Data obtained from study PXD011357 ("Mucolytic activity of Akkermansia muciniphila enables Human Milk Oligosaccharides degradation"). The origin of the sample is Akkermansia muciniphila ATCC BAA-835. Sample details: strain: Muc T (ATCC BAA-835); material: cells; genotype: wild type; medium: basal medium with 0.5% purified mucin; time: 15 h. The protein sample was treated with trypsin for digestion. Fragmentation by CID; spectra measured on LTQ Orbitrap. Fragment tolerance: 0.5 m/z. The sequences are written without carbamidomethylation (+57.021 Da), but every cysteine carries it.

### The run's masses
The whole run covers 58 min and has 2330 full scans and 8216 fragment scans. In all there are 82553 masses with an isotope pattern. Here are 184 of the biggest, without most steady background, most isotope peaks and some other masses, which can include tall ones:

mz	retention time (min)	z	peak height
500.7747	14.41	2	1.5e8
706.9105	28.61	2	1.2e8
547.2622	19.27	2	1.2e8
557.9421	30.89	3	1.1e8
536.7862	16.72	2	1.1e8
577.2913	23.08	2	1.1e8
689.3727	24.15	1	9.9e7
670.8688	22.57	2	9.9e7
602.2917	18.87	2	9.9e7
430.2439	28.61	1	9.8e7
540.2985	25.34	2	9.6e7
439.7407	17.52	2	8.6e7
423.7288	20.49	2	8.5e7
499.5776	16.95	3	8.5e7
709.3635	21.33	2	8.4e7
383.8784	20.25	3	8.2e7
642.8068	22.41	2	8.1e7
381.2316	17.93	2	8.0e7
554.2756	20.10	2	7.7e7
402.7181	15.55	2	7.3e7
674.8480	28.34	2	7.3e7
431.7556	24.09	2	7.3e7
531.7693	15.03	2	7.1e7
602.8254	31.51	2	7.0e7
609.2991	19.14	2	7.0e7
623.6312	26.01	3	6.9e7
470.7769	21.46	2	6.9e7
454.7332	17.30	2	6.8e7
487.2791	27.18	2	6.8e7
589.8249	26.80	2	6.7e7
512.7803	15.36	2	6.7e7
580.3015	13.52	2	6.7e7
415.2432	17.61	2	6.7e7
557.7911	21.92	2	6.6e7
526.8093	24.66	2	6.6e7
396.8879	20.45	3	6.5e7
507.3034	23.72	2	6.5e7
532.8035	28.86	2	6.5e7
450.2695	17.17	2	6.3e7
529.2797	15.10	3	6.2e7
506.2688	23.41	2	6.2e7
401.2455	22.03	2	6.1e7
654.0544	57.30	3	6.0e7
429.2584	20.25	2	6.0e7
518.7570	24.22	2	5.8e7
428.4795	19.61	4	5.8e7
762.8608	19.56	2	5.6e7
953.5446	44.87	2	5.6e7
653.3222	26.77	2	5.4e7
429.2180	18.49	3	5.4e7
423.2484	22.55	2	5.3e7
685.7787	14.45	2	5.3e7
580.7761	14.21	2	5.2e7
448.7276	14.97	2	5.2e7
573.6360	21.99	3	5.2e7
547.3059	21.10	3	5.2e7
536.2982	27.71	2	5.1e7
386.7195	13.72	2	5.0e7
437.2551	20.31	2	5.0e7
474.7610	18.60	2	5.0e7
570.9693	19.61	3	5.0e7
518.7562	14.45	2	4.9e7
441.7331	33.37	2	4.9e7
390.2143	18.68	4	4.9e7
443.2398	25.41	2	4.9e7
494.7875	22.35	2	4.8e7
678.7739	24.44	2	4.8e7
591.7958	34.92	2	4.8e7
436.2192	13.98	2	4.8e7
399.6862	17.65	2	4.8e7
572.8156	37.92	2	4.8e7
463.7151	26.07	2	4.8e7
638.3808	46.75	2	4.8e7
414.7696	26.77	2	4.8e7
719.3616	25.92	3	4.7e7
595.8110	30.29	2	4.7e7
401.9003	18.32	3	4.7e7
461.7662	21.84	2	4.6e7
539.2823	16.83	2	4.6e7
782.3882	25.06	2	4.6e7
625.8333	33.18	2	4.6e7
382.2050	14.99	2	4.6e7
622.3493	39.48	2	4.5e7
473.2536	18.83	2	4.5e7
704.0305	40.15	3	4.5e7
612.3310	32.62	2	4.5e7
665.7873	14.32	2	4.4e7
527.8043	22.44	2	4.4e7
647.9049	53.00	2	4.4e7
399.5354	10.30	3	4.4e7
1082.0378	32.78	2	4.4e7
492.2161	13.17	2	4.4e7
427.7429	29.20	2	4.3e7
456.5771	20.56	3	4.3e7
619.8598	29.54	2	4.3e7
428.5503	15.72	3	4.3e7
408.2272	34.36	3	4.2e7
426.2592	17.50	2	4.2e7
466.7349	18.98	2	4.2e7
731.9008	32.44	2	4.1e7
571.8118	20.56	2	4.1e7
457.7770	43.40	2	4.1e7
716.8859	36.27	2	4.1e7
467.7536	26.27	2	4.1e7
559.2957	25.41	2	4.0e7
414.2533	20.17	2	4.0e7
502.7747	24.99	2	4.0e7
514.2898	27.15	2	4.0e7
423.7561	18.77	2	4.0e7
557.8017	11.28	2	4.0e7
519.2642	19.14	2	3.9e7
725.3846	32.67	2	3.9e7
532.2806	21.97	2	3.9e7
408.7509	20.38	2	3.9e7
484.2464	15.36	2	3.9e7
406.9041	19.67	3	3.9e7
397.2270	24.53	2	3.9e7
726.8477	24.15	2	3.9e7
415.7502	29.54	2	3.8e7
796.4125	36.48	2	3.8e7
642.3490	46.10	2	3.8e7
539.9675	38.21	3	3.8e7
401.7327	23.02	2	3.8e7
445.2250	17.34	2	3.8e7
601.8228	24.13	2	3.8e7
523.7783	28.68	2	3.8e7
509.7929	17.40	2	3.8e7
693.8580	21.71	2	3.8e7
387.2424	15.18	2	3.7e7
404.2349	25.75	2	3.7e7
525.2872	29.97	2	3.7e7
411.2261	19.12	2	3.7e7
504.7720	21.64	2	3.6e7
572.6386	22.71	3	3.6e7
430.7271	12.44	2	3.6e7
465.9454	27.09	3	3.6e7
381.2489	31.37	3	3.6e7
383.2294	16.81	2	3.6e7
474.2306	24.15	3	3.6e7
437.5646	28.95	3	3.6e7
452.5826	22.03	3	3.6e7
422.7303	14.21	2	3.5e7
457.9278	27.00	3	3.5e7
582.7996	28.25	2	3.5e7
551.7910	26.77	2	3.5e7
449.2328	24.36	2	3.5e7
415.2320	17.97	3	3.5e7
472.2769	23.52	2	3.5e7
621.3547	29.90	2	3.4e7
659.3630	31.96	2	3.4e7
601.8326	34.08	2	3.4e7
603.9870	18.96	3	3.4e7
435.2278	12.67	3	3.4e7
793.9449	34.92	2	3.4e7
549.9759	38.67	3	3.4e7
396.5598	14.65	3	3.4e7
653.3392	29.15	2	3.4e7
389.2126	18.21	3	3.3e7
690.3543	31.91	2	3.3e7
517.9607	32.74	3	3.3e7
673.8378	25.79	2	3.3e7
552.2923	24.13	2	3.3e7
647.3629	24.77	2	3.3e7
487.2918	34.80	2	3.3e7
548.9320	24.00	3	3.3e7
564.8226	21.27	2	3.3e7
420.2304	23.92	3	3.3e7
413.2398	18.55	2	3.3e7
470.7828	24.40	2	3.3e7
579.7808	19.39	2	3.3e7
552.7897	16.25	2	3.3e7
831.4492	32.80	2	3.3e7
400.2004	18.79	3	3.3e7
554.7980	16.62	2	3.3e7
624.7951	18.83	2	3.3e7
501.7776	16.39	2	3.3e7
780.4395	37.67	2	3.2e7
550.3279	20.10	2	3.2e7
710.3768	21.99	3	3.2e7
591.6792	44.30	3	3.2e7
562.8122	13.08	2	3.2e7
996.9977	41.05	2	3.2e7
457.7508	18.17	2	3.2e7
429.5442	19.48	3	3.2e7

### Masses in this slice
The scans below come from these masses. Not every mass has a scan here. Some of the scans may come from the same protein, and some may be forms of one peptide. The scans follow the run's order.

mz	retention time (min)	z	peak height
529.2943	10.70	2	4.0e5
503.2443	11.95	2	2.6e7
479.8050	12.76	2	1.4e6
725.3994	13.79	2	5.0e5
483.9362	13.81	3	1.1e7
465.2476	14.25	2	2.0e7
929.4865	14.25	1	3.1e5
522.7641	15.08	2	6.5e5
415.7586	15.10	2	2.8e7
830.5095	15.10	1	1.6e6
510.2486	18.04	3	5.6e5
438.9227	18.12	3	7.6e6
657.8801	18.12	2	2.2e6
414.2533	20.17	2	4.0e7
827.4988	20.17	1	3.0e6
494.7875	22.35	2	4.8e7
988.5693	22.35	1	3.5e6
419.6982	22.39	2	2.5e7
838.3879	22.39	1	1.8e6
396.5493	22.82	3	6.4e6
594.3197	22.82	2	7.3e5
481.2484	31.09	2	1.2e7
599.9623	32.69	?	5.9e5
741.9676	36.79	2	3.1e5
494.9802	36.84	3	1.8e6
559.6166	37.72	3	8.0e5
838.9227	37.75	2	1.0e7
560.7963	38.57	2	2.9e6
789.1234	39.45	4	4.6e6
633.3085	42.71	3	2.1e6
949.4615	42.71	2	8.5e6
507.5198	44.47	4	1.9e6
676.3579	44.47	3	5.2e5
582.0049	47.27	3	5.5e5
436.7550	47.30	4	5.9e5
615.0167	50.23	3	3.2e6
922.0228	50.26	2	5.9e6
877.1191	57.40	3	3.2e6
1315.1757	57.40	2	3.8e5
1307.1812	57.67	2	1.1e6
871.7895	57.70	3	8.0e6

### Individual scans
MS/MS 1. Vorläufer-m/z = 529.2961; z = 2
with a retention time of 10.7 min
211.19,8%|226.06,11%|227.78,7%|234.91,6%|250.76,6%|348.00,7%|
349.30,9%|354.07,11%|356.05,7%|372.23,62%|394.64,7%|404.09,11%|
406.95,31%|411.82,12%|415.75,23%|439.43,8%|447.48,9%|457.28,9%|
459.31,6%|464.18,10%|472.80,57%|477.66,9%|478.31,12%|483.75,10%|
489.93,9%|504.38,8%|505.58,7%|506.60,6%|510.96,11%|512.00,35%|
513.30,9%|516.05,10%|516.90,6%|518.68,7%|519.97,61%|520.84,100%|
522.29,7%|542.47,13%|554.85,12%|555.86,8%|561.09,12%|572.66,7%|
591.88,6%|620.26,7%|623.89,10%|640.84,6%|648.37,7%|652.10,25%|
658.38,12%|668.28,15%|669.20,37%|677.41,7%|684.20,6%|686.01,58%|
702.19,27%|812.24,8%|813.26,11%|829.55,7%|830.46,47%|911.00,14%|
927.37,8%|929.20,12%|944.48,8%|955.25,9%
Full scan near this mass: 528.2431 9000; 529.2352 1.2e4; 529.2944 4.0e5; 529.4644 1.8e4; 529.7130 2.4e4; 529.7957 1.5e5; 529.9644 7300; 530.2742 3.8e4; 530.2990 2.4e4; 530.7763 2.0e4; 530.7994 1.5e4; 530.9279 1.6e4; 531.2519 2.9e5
Call: LNQCGLPKK
Confidence: 99%
From: DNA-directed RNA polymerase subunit beta' (rpoC, B2UQY1)
Peak labels: y3 (372.23) | y5 (542.47) | y6 (702.19) | y7 (830.46) | y7^2+ (415.75) | y8 (944.48) | y8^2+ (472.80) | b3 (356.05) | b4 (516.05) | b6 (686.01) | y3-H2O (354.07) | y7-NH3 (813.26) | y8-NH3 (927.37) | b2-NH3 (211.19) | b6-H2O (668.28) | b6-NH3 (669.20) | prec-H2O^2+ (519.97)

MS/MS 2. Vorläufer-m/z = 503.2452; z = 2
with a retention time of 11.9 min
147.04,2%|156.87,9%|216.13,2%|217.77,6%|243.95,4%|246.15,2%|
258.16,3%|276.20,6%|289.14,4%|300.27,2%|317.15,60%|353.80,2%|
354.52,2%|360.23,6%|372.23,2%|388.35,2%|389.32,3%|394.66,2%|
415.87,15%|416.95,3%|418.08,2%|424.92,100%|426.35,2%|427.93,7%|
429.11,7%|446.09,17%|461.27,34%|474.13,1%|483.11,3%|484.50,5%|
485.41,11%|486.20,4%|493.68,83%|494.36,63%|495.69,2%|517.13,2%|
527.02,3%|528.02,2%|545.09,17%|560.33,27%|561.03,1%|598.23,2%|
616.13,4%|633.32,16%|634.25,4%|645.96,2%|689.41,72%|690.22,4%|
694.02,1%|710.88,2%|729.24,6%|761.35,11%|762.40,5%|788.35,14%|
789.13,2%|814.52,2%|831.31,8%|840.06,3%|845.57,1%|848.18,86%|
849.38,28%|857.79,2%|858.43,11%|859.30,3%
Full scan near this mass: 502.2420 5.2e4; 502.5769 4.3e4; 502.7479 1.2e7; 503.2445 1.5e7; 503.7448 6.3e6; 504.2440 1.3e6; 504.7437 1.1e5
Call: CGVEVTNAR
Confidence: 99%
From: DNA-directed RNA polymerase subunit beta' (rpoC, B2UQY1)
Peak labels: y3 (360.23) | y4 (461.27) | y5 (560.33) | y6 (689.41) | y7 (788.35) | b3 (317.15) | b4 (446.09) | b5 (545.09) | b8 (831.31) | a3 (289.14) | prec-H2O^2+ (494.36) | y6 M+1 (690.22)

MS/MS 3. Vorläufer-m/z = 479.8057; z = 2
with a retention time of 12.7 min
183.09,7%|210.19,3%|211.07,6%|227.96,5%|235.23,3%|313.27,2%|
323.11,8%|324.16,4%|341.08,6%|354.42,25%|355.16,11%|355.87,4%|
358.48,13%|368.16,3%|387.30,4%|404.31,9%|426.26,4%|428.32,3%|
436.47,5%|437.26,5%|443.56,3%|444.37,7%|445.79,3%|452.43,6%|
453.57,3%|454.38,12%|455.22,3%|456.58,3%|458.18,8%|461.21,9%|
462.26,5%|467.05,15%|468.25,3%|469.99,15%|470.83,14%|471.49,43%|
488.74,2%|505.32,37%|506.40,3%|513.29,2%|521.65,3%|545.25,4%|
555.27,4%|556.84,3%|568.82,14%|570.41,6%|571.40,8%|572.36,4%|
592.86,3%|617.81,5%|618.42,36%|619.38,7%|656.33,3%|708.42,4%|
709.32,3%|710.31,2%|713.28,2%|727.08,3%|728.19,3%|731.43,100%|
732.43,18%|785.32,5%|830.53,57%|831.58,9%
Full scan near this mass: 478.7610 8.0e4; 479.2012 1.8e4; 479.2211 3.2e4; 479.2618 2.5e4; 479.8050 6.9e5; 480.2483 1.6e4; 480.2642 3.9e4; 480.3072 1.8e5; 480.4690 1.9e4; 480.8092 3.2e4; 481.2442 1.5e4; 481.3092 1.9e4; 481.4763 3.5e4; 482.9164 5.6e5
Call: KVIITTAGR
Confidence: 99%
From: DNA-directed RNA polymerase subunit beta' (rpoC, B2UQY1)
Peak labels: y4 (404.31) | y5 (505.32) | y6 (618.42) | y7 (731.43) | y8 (830.53) | b4 (454.38) | b2-H2O (210.19) | b4-NH3 (437.26) | a3 (313.27) | b4 M+1 (455.22) | y5 M+1 (506.40) | y6 M+1 (619.38) | y7 M+1 (732.43) | y8 M+1 (831.58)

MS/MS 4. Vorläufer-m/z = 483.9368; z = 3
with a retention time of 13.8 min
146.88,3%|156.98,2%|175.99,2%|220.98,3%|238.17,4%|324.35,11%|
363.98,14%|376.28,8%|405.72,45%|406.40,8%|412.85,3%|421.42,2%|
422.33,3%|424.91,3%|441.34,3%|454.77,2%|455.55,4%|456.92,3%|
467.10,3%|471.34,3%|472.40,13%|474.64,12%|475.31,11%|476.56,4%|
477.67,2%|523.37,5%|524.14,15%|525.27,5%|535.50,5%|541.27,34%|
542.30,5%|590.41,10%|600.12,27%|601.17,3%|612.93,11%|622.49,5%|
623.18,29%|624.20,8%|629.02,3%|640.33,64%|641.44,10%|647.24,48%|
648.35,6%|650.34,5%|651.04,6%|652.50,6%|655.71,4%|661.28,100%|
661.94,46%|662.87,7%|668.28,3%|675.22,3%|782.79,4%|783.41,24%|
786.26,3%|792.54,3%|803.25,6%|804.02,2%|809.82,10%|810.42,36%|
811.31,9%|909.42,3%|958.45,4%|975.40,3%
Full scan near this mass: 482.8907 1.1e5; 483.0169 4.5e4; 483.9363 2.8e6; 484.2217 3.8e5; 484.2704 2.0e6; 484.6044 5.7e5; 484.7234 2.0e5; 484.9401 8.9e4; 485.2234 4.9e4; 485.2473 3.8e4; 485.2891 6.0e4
Call: KPSEVVYGDVTKK
Confidence: 99%
From: DNA-directed RNA polymerase subunit beta' (rpoC, B2UQY1)
Peak labels: y3 (376.28) | y4 (475.31) | y4^2+ (238.17) | y5 (590.41) | y6 (647.24) | y6^2+ (324.35) | y7 (810.42) | y7^2+ (405.72) | y8 (909.42) | y11^2+ (612.93) | y12^2+ (661.28) | b5 (541.27) | b6 (640.33) | b9 (975.40) | b9-NH3 (958.45) | b5 M+1 (542.30) | b6 M+1 (641.44) | y6 M+1 (648.35) | y7 M+1 (811.31)

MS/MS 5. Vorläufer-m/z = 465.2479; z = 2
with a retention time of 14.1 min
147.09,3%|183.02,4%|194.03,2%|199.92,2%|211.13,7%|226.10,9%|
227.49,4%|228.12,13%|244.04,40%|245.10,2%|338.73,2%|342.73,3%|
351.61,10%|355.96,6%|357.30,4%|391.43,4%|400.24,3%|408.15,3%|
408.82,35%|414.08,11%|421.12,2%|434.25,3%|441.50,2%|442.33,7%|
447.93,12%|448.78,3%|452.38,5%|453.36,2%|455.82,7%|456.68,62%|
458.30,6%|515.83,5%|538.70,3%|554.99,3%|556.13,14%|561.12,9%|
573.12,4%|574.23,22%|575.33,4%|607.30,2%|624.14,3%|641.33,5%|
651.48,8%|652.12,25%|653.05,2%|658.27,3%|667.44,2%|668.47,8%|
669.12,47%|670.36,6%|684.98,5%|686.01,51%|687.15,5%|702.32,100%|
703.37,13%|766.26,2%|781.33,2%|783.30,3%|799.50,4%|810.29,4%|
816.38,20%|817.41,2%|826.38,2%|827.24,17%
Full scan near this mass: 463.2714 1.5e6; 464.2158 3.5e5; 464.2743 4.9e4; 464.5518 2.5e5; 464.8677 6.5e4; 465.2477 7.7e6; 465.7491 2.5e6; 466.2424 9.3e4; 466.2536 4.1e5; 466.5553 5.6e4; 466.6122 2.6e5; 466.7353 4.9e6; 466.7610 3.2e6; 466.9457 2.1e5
Against scan 1, this peptide measures about 128.10 Da lighter. Recurring here: scan 1's b6. Moved by the same mass: that scan's b3 to 228.12 (b2 here), y3 to 244.04 (y2 here), y5 to 414.08 (y4 here), y6 to 574.23 (y5 here), y7 to 702.32 (y6 here).
Call: LNQCGLPK
Confidence: 99%
From: DNA-directed RNA polymerase subunit beta' (rpoC, B2UQY1)
Peak labels: y1 (147.09) | y2 (244.04) | y3 (357.30) | y4 (414.08) | y5 (574.23) | y6 (702.32) | y6^2+ (351.61) | y7 (816.38) | y7^2+ (408.82) | b2 (228.12) | b5 (573.12) | b6 (686.01) | b7 (783.30) | y2-H2O (226.10) | b2-NH3 (211.13) | b5-NH3 (556.13) | b6-NH3 (669.12) | b7-NH3 (766.26) | y5 M+1 (575.33) | b6 M+1 (687.15) | y6 M+1 (703.37) | y7 M+1 (817.41)

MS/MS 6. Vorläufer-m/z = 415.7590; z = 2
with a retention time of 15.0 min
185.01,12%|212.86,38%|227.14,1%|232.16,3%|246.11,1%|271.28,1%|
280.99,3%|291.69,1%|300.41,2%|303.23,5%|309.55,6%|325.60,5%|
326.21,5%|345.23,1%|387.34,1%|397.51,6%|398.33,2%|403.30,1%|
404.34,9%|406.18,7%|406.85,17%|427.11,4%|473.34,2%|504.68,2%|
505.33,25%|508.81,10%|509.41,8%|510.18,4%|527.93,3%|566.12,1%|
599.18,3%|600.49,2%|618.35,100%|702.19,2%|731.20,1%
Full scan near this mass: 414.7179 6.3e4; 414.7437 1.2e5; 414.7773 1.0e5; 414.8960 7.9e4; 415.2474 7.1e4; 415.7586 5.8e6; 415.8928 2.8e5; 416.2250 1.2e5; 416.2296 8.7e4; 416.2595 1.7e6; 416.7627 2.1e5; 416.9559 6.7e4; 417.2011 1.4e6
Relative to scan 3, this peptide measures about 128.09 Da lighter. Recurring here: that scan's y4, y5 and y6. Shifted by that mass: that scan's b4 to 326.21 (b3 here).
Call: VIITTAGR
Confidence: 99%
From: DNA-directed RNA polymerase subunit beta' (rpoC, B2UQY1)
Peak labels: y2 (232.16) | y3 (303.23) | y4 (404.34) | y5 (505.33) | y6 (618.35) | b2 (212.86) | b3 (326.21) | b4 (427.11) | b6 (599.18) | y6-H2O (600.49) | a2 (185.01) | prec-H2O^2+ (406.85)

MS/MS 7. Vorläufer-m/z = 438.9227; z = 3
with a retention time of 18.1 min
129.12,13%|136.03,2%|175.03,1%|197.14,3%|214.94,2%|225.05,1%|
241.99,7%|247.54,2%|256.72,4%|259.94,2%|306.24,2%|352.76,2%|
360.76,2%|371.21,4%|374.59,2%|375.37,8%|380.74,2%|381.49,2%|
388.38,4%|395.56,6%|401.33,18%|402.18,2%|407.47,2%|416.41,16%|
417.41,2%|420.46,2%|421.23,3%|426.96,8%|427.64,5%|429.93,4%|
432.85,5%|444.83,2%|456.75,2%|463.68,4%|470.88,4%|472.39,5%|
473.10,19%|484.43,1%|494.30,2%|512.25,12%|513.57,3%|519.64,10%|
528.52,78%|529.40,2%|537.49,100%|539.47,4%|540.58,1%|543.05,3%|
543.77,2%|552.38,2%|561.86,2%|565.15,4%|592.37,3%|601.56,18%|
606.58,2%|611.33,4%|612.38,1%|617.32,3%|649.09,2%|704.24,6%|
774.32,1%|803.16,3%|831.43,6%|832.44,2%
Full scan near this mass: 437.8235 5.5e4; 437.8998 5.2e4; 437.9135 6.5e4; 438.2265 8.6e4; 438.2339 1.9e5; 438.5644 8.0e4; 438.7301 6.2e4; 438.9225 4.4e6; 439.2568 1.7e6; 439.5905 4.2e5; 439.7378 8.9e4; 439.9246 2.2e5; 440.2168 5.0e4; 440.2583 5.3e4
Call: LKELGYVHTVR
Confidence: 99%
From: DNA-directed RNA polymerase subunit beta' (rpoC, B2UQY1)
Peak labels: y4 (512.25) | y5 (611.33) | y5^2+ (306.24) | y7 (831.43) | y7^2+ (416.41) | y8^2+ (473.10) | y9^2+ (537.49) | y10^2+ (601.56) | y10^3+ (401.33) | b3 (371.21) | b8^2+ (470.88) | y9-H2O^2+ (528.52) | y5 M+1 (612.38) | y7 M+1 (832.44)

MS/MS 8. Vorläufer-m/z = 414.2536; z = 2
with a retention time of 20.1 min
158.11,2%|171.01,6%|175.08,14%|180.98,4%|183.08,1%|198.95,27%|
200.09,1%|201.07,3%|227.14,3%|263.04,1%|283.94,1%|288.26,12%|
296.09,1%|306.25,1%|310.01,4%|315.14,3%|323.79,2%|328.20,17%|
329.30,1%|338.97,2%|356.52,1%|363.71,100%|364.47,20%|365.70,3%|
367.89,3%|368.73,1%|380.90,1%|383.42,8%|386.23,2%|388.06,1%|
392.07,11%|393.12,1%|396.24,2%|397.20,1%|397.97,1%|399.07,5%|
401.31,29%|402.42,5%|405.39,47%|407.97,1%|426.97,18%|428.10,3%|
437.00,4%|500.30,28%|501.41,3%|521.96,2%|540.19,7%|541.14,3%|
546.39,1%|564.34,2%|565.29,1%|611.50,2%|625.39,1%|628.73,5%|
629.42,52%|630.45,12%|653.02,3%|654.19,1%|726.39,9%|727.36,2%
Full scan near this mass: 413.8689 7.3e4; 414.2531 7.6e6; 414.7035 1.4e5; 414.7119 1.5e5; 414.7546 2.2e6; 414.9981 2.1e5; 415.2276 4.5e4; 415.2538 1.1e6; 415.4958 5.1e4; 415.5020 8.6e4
Call: TPEVIIR
Confidence: 99%
From: DNA-directed RNA polymerase subunit beta' (rpoC, B2UQY1)
Peak labels: y1 (175.08) | y2 (288.26) | y3 (401.31) | y4 (500.30) | y5 (629.42) | y5^2+ (315.14) | y6 (726.39) | y6^2+ (363.71) | b2 (198.95) | b3 (328.20) | b4 (426.97) | b5 (540.19) | b2-H2O (180.98) | b3-H2O (310.01) | a2 (171.01) | prec-H2O^2+ (405.39) | y3 M+1 (402.42) | b4 M+1 (428.10) | y4 M+1 (501.41) | b5 M+1 (541.14) | y5 M+1 (630.45) | y6 M+1 (727.36)

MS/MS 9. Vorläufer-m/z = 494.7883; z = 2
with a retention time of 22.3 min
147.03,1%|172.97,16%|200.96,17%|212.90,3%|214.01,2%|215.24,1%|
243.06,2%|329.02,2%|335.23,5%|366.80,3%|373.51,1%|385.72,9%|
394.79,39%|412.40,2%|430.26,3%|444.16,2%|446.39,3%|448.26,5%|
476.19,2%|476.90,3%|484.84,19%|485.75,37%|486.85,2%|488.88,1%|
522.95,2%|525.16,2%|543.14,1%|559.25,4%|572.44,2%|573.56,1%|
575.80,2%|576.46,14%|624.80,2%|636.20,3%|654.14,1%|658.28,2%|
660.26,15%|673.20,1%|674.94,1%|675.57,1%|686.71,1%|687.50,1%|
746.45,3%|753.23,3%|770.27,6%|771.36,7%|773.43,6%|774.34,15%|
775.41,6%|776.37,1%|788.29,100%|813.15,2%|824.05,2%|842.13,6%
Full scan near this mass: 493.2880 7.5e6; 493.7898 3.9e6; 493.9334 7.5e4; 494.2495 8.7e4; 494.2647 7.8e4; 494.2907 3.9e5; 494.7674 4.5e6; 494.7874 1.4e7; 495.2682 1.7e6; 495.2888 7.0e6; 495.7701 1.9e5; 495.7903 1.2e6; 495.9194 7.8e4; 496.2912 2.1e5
Call: TVQTLDALK
Confidence: 99%
From: DNA-directed RNA polymerase subunit beta' (rpoC, B2UQY1)
Peak labels: y1 (147.03) | y5 (559.25) | y6 (660.26) | y7 (788.29) | y7^2+ (394.79) | y8^2+ (444.16) | b2 (200.96) | b3 (329.02) | b5 (543.14) | y2-NH3 (243.06) | y7-H2O (770.27) | y7-NH3 (771.36) | y7-H2O^2+ (385.72) | b5-H2O (525.16) | a2 (172.97) | prec-H2O^2+ (485.75)

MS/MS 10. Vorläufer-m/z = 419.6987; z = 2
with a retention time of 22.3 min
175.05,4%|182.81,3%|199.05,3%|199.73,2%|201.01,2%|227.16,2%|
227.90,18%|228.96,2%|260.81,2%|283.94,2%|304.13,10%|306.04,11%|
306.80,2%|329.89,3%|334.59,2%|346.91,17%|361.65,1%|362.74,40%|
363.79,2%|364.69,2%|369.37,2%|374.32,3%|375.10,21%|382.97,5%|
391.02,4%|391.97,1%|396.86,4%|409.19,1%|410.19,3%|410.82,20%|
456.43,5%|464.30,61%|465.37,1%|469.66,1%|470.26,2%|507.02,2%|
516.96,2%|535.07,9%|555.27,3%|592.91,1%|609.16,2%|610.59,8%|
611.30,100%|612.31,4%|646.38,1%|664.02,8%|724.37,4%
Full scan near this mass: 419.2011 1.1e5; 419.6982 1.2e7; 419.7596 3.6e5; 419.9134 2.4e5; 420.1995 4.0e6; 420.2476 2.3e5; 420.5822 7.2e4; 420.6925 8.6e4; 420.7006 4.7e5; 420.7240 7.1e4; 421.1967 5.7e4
Call: GGLFCER
Confidence: 99%
From: DNA-directed RNA polymerase subunit beta' (rpoC, B2UQY1)
Peak labels: y1 (175.05) | y2 (304.13) | y3 (464.30) | y4 (611.30) | y4^2+ (306.04) | y5 (724.37) | y5^2+ (362.74) | b3 (227.90) | b4 (375.10) | b5 (535.07) | b6 (664.02) | prec-H2O^2+ (410.82) | y3 M+1 (465.37) | y4 M+1 (612.31)

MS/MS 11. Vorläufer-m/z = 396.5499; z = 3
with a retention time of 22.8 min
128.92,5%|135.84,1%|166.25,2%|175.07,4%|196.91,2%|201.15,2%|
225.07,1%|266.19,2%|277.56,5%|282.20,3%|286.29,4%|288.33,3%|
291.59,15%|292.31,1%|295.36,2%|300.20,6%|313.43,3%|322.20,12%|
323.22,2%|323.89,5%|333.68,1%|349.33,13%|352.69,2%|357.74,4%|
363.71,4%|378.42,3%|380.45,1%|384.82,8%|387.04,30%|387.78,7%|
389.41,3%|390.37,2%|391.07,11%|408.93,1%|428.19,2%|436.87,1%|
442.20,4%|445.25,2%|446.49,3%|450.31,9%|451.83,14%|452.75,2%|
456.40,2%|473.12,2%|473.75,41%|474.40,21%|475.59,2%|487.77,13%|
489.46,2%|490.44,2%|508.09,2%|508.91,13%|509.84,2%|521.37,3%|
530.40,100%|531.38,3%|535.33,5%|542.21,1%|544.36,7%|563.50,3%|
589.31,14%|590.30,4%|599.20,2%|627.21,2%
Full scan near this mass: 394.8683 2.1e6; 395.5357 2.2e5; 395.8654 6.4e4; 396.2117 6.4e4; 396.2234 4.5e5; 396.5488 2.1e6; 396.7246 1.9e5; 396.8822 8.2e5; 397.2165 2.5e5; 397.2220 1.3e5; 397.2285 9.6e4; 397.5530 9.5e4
Call: KIGYHDWIR
Confidence: 99%
From: DNA-directed RNA polymerase subunit beta' (rpoC, B2UQY1)
Peak labels: y1 (175.07) | y2 (288.33) | y3 (474.40) | y4 (589.31) | y5^2+ (363.71) | y7^2+ (473.75) | y8^2+ (530.40) | b5 (599.20) | b5^2+ (300.20) | b6^2+ (357.74) | b3-NH3 (282.20) | y3 M+1 (475.59) | y4 M+1 (590.30)

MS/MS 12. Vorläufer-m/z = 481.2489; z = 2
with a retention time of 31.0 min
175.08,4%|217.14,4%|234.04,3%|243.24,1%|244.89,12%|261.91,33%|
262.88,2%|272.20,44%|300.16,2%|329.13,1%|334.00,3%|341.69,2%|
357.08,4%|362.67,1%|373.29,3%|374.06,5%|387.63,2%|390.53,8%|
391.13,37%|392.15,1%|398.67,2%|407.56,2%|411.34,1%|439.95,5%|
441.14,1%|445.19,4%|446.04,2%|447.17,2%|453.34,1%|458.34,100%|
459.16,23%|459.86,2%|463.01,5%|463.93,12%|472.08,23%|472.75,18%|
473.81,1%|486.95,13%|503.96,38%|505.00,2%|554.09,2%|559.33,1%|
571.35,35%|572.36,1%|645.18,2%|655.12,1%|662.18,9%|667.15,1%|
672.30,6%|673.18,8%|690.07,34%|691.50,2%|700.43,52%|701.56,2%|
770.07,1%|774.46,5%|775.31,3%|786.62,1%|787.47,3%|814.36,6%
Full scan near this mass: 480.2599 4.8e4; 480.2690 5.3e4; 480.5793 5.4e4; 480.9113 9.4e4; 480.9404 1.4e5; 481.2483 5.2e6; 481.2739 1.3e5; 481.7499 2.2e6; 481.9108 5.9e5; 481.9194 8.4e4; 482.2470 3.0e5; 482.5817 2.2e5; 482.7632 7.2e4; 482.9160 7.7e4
Call: FNEIWPR
Confidence: 99%
From: DNA-directed RNA polymerase subunit beta' (rpoC, B2UQY1)
Peak labels: y1 (175.08) | y2 (272.20) | y3 (458.34) | y4 (571.35) | y5 (700.43) | y6 (814.36) | b2 (261.91) | b3 (391.13) | b5 (690.07) | b6 (787.47) | b2-NH3 (244.89) | b3-H2O (373.29) | b3-NH3 (374.06) | b5-H2O (672.30) | b5-NH3 (673.18) | a2 (234.04) | prec-H2O^2+ (472.08) | b3 M+1 (392.15) | y3 M+1 (459.16) | y4 M+1 (572.36) | y5 M+1 (701.56)

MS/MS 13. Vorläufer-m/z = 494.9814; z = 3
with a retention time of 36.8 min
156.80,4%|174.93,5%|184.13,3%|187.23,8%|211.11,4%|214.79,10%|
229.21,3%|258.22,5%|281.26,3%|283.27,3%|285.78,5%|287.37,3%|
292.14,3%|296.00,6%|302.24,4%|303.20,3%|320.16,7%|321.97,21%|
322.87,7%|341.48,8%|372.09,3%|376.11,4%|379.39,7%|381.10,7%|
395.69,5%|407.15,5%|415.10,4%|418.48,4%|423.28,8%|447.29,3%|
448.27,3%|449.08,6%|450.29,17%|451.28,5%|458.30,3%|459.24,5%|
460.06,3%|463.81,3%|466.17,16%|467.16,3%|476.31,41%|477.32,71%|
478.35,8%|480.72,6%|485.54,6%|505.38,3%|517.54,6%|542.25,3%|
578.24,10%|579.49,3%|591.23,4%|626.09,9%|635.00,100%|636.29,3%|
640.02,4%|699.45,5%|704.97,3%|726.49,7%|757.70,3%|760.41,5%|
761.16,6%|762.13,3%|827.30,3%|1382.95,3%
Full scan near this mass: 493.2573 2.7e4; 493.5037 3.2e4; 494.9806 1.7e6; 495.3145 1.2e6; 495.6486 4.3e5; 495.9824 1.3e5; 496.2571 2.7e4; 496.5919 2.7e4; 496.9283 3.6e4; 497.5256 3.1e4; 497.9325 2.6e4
Call: TLLSLKTPEVIIR
Confidence: 99%
From: DNA-directed RNA polymerase subunit beta' (rpoC, B2UQY1)
Peak labels: y6 (726.49) | y10^2+ (578.24) | y11^2+ (635.00) | b7^2+ (379.39) | y11-H2O^2+ (626.09) | a2 (187.23)

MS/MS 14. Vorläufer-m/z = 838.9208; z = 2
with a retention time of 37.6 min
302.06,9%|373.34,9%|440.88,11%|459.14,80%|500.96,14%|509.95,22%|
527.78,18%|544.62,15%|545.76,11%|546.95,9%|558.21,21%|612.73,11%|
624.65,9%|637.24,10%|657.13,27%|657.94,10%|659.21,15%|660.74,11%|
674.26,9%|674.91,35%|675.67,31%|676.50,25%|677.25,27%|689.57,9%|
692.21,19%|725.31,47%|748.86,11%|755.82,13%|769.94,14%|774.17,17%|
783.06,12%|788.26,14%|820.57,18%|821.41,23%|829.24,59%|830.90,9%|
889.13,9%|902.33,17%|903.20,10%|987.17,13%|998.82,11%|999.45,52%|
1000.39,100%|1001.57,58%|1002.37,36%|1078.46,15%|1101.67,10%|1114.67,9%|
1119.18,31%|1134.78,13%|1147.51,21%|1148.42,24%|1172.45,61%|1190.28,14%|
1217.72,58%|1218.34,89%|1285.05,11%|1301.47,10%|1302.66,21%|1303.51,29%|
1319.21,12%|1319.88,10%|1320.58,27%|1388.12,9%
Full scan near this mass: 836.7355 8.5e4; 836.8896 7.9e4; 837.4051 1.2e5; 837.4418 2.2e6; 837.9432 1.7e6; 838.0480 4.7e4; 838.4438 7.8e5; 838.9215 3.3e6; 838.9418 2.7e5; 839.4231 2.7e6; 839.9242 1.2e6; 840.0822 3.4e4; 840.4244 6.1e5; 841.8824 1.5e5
Call: SGCSIGIVDMVVPSQK
Confidence: 90%
From: DNA-directed RNA polymerase subunit beta' (rpoC, B2UQY1)
Peak labels: y4 (459.14) | y5 (558.21) | y7 (788.26) | y9 (1002.37) | y11 (1172.45) | b7 (674.91) | b8 (774.17) | b9 (889.13) | b11 (1119.18) | b12 (1218.34) | y6 or b7-H2O (657.13)

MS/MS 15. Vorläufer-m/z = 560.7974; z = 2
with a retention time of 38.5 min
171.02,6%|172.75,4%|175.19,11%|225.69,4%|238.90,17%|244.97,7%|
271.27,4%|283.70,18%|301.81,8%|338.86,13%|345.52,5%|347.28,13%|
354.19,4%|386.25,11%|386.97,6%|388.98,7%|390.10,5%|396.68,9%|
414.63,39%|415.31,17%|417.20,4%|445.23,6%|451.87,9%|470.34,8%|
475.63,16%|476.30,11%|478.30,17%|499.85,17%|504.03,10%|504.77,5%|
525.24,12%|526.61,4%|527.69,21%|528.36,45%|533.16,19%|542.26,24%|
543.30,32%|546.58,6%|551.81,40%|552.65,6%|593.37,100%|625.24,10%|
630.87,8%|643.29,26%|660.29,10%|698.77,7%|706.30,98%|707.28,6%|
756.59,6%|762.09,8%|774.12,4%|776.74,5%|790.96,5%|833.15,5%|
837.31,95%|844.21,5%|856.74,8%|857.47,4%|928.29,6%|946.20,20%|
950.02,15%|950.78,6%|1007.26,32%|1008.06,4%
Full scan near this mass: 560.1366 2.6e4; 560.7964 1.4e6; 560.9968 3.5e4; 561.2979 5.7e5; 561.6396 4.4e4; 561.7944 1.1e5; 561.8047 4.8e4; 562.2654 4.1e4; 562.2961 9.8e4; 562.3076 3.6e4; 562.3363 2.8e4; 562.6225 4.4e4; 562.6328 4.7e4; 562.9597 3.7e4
Call: IGLMLDMTAR
Confidence: 99%
From: DNA-directed RNA polymerase subunit beta' (rpoC, B2UQY1)
Peak labels: y1 (175.19) | y3 (347.28) | y4 (478.30) | y5 (593.37) | y6 (706.30) | y7 (837.31) | y9 (1007.26) | b2 (171.02) | b4 (415.31) | b5 (528.36) | b6 (643.29) | b6-H2O (625.24) | b8-H2O (857.47) | prec-H2O^2+ (551.81) | y6 M+1 (707.28)

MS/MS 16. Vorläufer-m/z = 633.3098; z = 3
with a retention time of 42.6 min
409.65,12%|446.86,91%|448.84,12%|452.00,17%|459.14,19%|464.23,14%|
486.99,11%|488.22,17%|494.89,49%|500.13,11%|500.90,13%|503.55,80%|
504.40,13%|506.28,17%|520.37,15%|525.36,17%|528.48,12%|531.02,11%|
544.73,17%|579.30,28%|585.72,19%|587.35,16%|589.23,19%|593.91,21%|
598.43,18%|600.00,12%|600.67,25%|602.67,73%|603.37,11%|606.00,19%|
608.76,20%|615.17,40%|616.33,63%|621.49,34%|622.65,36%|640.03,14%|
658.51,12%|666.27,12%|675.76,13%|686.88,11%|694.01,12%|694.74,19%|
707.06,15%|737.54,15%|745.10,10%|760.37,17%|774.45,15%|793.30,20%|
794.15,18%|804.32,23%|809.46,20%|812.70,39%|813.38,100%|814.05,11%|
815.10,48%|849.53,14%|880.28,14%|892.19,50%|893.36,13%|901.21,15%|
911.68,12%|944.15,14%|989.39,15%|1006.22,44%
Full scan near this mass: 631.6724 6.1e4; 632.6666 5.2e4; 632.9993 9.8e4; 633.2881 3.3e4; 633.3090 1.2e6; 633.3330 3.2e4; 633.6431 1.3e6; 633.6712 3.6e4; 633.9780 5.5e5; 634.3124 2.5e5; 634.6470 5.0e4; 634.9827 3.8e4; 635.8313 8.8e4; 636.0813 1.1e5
Call: SWSFGEVVNPETINYR
Confidence: 90%
From: DNA-directed RNA polymerase subunit beta' (rpoC, B2UQY1)
Peak labels: y3 (452.00) | y5 (666.27) | y10^2+ (602.67) | y14^2+ (813.38) | b6 (694.01) | b7 (793.30) | b8^2+ or y7^2+ (446.86) | y8^2+ or b9^2+ (503.55) | y7 or b8 (892.19) | y8 or b9 (1006.22)

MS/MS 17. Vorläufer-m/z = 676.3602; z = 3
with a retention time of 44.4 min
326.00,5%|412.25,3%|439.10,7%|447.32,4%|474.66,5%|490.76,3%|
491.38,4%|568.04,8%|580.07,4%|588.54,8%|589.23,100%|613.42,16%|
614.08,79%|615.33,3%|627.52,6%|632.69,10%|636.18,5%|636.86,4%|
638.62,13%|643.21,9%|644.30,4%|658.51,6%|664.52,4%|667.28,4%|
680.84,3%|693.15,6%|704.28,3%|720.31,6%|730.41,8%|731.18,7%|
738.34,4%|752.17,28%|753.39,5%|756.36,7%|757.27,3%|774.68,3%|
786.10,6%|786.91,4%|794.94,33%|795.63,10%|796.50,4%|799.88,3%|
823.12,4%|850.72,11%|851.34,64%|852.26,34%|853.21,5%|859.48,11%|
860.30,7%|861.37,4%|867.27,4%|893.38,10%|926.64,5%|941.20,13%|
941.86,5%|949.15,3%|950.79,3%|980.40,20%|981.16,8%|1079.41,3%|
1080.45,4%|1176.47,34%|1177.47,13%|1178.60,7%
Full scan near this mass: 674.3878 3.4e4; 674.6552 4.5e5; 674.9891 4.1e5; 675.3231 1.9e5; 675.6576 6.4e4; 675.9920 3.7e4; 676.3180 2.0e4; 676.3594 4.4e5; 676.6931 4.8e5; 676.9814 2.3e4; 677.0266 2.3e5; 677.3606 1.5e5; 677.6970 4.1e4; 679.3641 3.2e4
Call: MGHIELAVPVSHIWFYK
Confidence: 99%
From: DNA-directed RNA polymerase subunit beta' (rpoC, B2UQY1)
Peak labels: y4 (643.21) | y5 (756.36) | y6 (893.38) | y7 (980.40) | y8 (1079.41) | y9 (1176.47) | y9^2+ (589.23) | y10^2+ (638.62) | y12^2+ (730.41) | y13^2+ (794.94) | y16^3+ (632.69) | b3 (326.00) | b7 (752.17) | b9^2+ (474.66) | b15^2+ (859.48) | b16^2+ (941.20) | y5-H2O (738.34) | b8 or y14^2+ (851.34) | y4 M+1 (644.30) | y5 M+1 (757.27) | y9 M+1 (1177.47)

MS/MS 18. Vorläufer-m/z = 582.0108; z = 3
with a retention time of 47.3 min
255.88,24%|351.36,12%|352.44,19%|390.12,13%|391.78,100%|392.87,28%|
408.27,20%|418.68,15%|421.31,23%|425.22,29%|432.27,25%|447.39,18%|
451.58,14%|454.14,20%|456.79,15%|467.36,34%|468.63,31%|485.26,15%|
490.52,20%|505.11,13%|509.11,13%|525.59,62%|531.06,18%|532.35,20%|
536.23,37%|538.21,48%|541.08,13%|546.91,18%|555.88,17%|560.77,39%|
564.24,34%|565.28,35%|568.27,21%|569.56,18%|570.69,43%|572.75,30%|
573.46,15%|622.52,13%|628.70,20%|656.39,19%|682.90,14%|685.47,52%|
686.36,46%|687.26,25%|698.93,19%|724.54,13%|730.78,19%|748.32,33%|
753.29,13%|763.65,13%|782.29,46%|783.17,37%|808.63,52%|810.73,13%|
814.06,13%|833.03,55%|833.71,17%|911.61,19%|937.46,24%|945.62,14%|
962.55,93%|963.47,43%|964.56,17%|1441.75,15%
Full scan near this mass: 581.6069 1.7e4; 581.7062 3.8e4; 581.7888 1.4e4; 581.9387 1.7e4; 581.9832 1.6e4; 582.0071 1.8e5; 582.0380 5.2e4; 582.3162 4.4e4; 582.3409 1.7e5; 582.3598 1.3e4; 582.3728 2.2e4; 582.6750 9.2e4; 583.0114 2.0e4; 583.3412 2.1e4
Call: KM[Oxidation]ALILFEPFIIHR
Confidence: 90%
From: DNA-directed RNA polymerase subunit beta' (rpoC, B2UQY1)
Peak labels: y3 (425.22) | y4 (538.21) | y5 (685.47) | y6 (782.29) | y7 (911.61) | y12^3+ (490.52) | y13^2+ (808.63) | b5 (573.46) | b8 (962.55) | y7-H2O^2+ (447.39) | a4 (432.27) | b7-H2O^2+ or y3-NH3 (408.27) | b8 M+1 (963.47)

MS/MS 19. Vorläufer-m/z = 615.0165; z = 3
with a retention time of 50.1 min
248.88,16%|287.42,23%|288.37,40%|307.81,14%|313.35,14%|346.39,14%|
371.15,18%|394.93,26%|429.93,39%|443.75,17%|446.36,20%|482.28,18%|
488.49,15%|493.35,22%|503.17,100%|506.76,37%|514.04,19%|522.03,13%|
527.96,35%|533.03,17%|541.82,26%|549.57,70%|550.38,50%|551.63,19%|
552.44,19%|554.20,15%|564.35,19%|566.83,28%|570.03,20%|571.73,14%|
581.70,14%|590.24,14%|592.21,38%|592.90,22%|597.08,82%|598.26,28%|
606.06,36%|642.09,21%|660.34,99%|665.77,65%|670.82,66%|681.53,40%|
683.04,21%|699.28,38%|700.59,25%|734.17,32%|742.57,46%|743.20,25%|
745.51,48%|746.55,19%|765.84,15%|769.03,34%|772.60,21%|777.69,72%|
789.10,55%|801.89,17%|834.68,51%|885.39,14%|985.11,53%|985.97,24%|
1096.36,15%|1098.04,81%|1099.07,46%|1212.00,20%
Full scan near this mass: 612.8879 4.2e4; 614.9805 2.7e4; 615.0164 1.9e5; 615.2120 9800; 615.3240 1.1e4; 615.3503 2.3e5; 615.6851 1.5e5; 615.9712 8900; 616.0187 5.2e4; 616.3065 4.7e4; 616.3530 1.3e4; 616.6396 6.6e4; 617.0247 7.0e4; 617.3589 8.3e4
Call: LSIQAFEPVLIEGSAIR
Confidence: 99%
From: DNA-directed RNA polymerase subunit beta' (rpoC, B2UQY1)
Peak labels: y2 (288.37) | y4 (446.36) | y5 (503.17) | y7 (745.51) | y8^2+ (429.93) | y10^2+ (527.96) | y11^2+ (592.21) | y12^2+ (665.77) | y14^2+ (765.84) | b6 (660.34) | b8^2+ (443.75) | b9^2+ (493.35) | b10^2+ (549.57) | b12^2+ (670.82) | b13^2+ (699.28) | b14^2+ (743.20) | b14-H2O^2+ (734.17) | y7 M+1 (746.55)

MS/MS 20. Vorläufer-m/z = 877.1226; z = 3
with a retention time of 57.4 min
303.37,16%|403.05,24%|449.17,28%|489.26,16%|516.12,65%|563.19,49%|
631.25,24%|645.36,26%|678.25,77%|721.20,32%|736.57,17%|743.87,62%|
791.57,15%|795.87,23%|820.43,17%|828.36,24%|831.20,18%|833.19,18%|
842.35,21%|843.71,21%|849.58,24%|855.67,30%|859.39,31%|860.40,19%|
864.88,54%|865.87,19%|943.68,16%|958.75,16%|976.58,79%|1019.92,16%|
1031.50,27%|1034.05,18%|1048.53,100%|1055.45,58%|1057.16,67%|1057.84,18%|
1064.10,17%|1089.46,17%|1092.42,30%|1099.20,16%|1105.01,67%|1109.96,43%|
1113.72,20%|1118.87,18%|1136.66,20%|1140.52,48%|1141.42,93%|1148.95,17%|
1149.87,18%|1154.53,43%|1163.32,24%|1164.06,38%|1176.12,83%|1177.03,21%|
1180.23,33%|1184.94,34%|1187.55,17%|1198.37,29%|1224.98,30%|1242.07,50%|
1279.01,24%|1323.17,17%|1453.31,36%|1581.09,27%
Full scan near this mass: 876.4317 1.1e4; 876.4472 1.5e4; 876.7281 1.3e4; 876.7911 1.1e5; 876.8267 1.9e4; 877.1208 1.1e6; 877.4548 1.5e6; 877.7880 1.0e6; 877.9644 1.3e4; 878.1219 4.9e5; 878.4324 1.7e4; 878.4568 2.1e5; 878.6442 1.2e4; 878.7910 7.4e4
Call: M[Oxidation]LAAIDLPTLVADLQEQLDNTNSK
Confidence: 99%
From: DNA-directed RNA polymerase subunit beta' (rpoC, B2UQY1)
Peak labels: y4 (449.17) | y5 (563.19) | y6 (678.25) | y9 (1048.53) | y11^2+ (645.36) | y17^2+ (943.68) | y19^2+ (1057.16) | y21^2+ (1149.87) | y22^2+ (1184.94) | b4 (403.05) | b5 (516.12) | b6 (631.25) | b10 (1055.45) | b11 (1154.53) | b15^2+ (791.57) | b16^2+ (855.67) | b18^2+ (976.58) | b19^2+ (1034.05) | b21^2+ (1141.42) | b22^2+ (1198.37) | b11-H2O (1136.66) | y22-H2O^2+ or y10 (1176.12) | b23^2+ or y23^2+ (1242.07)

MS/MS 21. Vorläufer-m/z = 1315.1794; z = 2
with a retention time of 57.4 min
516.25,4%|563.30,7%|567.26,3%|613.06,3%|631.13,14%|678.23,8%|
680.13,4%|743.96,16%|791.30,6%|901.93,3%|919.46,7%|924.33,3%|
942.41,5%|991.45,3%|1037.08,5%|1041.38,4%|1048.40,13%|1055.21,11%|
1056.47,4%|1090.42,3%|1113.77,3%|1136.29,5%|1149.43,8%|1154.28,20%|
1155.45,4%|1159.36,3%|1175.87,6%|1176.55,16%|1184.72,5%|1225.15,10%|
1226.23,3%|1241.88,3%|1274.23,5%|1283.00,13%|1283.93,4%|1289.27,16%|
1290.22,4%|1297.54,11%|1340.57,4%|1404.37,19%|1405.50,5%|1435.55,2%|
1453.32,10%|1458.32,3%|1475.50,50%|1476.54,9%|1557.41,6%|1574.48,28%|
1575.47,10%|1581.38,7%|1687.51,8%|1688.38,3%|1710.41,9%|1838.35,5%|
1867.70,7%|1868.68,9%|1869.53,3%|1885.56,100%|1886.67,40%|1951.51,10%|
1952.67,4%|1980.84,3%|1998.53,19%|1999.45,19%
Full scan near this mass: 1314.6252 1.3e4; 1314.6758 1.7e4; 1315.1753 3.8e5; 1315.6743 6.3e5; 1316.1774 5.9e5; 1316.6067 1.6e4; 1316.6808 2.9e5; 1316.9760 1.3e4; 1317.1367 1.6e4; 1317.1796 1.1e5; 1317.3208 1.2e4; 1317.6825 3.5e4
Same neutral mass as scan 20, in a different charge state and at about the same time. Recurring here: that scan's b6, b10, b11, y6, y21^2+ and y22^2+.
Call: M[Oxidation]LAAIDLPTLVADLQEQLDNTNSK
Confidence: 99%
From: DNA-directed RNA polymerase subunit beta' (rpoC, B2UQY1)
Peak labels: y6 (678.23) | y11 (1289.27) | y12 (1404.37) | y13 (1475.50) | y14 (1574.48) | y15 (1687.51) | y17 (1885.56) | y20^2+ (1113.77) | y21^2+ (1149.43) | y22^2+ (1184.72) | b6 (631.13) | b7 (743.96) | b9 (942.41) | b10 (1055.21) | b11 (1154.28) | b13 (1340.57) | b14 (1453.32) | b15 (1581.38) | b16 (1710.41) | y13-NH3 (1458.32) | y14-NH3 (1557.41) | y17-H2O (1867.70) | y17-NH3 (1868.68) | y18-H2O (1980.84) | b6-H2O (613.06) | b9-H2O (924.33) | b10-H2O (1037.08) | b11-H2O (1136.29) | b14-H2O (1435.55) | y9 or y19-H2O^2+ (1048.40) | b11 M+1 (1155.45) | y11 M+1 (1290.22) | y12 M+1 (1405.50) | y13 M+1 (1476.54) | y14 M+1 (1575.47) | y15 M+1 (1688.38) | y17-NH3 M+1 (1869.53) | y17 M+1 (1886.67)

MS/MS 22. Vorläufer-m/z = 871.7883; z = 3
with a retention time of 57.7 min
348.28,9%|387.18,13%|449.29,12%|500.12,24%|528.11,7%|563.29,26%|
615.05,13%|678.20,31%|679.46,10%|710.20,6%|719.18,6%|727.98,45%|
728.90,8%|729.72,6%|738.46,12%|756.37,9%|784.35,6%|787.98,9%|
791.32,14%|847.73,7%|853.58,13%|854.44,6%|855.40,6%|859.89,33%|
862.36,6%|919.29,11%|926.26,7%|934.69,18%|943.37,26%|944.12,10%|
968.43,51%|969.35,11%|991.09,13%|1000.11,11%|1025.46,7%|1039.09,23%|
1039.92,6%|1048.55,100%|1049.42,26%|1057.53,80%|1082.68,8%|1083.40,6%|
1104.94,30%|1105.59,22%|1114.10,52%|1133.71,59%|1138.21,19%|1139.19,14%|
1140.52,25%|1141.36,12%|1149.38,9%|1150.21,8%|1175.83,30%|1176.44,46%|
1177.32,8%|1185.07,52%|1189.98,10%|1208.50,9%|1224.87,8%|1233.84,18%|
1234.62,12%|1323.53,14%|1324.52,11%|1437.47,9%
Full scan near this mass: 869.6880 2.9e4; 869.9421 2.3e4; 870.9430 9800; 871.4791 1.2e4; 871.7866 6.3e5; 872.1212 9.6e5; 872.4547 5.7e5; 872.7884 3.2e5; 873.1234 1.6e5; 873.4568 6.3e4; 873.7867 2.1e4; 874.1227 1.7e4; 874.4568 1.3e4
Relative to scan 21, this peptide measures about 16.00 Da lighter. Shared peaks include scan 21's y6, y20^2+, y21^2+ and y22^2+. Shifted by that mass: scan 21's b6 to 615.05, b9 to 926.26.
Call: MLAAIDLPTLVADLQEQLDNTNSK
Confidence: 99%
From: DNA-directed RNA polymerase subunit beta' (rpoC, B2UQY1)
Peak labels: y3 (348.28) | y4 (449.29) | y5 (563.29) | y6 (678.20) | y7 (791.32) | y8 (919.29) | y9 (1048.55) | y10 (1176.44) | y13^2+ (738.46) | y14^2+ (787.98) | y17^2+ (943.37) | y18^2+ (1000.11) | y19^2+ (1057.53) | y20^2+ (1114.10) | y21^2+ (1149.38) | y22^2+ (1185.07) | b4 (387.18) | b5 (500.12) | b6 (615.05) | b9 (926.26) | b14^2+ (719.18) | b16^2+ (847.73) | b18^2+ (968.43) | b21^2+ (1133.71) | y18-H2O^2+ (991.09) | y20-H2O^2+ (1104.94) | y21-H2O^2+ (1140.52) | b23-H2O^2+ (1224.87) | y9 M+1 (1049.42) | y10 M+1 (1177.32)

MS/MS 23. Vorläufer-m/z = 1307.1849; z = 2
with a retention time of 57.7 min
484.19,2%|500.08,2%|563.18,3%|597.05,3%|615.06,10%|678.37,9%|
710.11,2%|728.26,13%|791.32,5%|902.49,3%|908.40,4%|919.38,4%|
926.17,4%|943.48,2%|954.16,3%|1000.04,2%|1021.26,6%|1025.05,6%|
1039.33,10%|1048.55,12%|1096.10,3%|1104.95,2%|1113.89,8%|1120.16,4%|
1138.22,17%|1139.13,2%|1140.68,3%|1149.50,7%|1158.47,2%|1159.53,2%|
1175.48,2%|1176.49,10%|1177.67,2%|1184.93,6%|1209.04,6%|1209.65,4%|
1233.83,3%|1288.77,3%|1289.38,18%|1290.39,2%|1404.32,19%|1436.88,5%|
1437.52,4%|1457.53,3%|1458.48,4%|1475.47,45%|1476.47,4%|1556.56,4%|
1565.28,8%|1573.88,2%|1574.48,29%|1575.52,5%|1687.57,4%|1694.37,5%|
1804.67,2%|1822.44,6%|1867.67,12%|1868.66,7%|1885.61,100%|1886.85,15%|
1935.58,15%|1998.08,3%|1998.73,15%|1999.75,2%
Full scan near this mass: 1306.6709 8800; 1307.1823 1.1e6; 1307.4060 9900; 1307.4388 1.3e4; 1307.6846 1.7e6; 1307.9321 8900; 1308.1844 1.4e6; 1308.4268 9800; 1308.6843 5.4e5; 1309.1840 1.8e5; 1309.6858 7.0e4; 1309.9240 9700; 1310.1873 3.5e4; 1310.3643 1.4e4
The same neutral mass as scan 22, in a different charge state and at about the same time. Shared peaks include that scan's y6, y7, y8, y10, y17^2+, y20^2+, y21^2+ and y22^2+.
Call: MLAAIDLPTLVADLQEQLDNTNSK
Confidence: 99%
From: DNA-directed RNA polymerase subunit beta' (rpoC, B2UQY1)
Peak labels: y5 (563.18) | y6 (678.37) | y7 (791.32) | y8 (919.38) | y10 (1176.49) | y11 (1289.38) | y12 (1404.32) | y13 (1475.47) | y14 (1574.48) | y15 (1687.57) | y17 (1885.61) | y17^2+ (943.48) | y18 (1998.73) | y20^2+ (1113.89) | y21^2+ (1149.50) | y22^2+ (1184.93) | b5 (500.08) | b6 (615.06) | b7 (728.26) | b9 (926.17) | b10 (1039.33) | b11 (1138.22) | b12 (1209.65) | b14 (1437.52) | b18 (1935.58) | y13-H2O (1457.53) | y13-NH3 (1458.48) | y14-H2O (1556.56) | y17-H2O (1867.67) | b6-H2O (597.05) | b7-H2O (710.11) | b9-H2O (908.40) | b10-H2O (1021.26) | b17-H2O (1804.67) | y19-H2O^2+ or y9 (1048.55) | b11 M+1 (1139.13) | y10 M+1 (1177.67) | y11 M+1 (1290.39) | y13 M+1 (1476.47) | y14 M+1 (1575.52) | y18 M+1 (1999.75)

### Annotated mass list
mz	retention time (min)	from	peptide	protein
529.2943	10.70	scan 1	LNQCGLPKK	rpoC
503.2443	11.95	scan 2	CGVEVTNAR	rpoC
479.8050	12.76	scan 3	KVIITTAGR	rpoC
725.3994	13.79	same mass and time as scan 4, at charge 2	KPSEVVYGDVTKK	rpoC
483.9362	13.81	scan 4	KPSEVVYGDVTKK	rpoC
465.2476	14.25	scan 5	LNQCGLPK	rpoC
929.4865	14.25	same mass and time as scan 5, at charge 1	LNQCGLPK	rpoC
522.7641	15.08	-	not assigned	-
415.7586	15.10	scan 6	VIITTAGR	rpoC
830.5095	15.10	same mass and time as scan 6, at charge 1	VIITTAGR	rpoC
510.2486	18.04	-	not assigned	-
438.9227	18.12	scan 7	LKELGYVHTVR	rpoC
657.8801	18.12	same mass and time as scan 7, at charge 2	LKELGYVHTVR	rpoC
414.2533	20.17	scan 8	TPEVIIR	rpoC
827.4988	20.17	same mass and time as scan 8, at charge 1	TPEVIIR	rpoC
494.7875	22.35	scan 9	TVQTLDALK	rpoC
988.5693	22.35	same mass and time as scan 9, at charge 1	TVQTLDALK	rpoC
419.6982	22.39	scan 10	GGLFCER	rpoC
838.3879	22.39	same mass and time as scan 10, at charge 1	GGLFCER	rpoC
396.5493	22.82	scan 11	KIGYHDWIR	rpoC
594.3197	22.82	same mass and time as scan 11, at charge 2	KIGYHDWIR	rpoC
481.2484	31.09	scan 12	FNEIWPR	rpoC
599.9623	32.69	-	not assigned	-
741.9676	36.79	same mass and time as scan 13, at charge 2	TLLSLKTPEVIIR	rpoC
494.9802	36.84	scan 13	TLLSLKTPEVIIR	rpoC
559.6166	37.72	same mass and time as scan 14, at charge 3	SGCSIGIVDMVVPSQK	rpoC
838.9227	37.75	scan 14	SGCSIGIVDMVVPSQK	rpoC
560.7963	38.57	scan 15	IGLMLDMTAR	rpoC
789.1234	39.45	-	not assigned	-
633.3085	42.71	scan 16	SWSFGEVVNPETINYR	rpoC
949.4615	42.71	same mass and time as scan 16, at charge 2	SWSFGEVVNPETINYR	rpoC
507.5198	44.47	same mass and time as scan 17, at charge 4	MGHIELAVPVSHIWFYK	rpoC
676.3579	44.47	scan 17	MGHIELAVPVSHIWFYK	rpoC
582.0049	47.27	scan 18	KM[Oxidation]ALILFEPFIIHR	rpoC
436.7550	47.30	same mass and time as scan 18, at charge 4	KM[Oxidation]ALILFEPFIIHR	rpoC
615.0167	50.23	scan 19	LSIQAFEPVLIEGSAIR	rpoC
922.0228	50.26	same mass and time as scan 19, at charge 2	LSIQAFEPVLIEGSAIR	rpoC
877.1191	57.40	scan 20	M[Oxidation]LAAIDLPTLVADLQEQLDNTNSK	rpoC
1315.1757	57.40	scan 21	M[Oxidation]LAAIDLPTLVADLQEQLDNTNSK	rpoC
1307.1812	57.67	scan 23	MLAAIDLPTLVADLQEQLDNTNSK	rpoC
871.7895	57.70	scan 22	MLAAIDLPTLVADLQEQLDNTNSK	rpoC

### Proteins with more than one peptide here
- Scans 1, 2, 3, 4, 5, 6, 7, 8, 9, 10, 11, 12, 13, 14, 15, 16, 17, 18, 19, 20, 21, 22 and 23: 20 peptides of DNA-directed RNA polymerase subunit beta' (rpoC, B2UQY1). These scans cover residues 35-50, 57-63, 91-99, 105-121, 127-136, 192-215, 285-297, 367-399, 436-452, 552-560, 569-589, 592-598, 628-636 and 646-661 of its 1398 residues.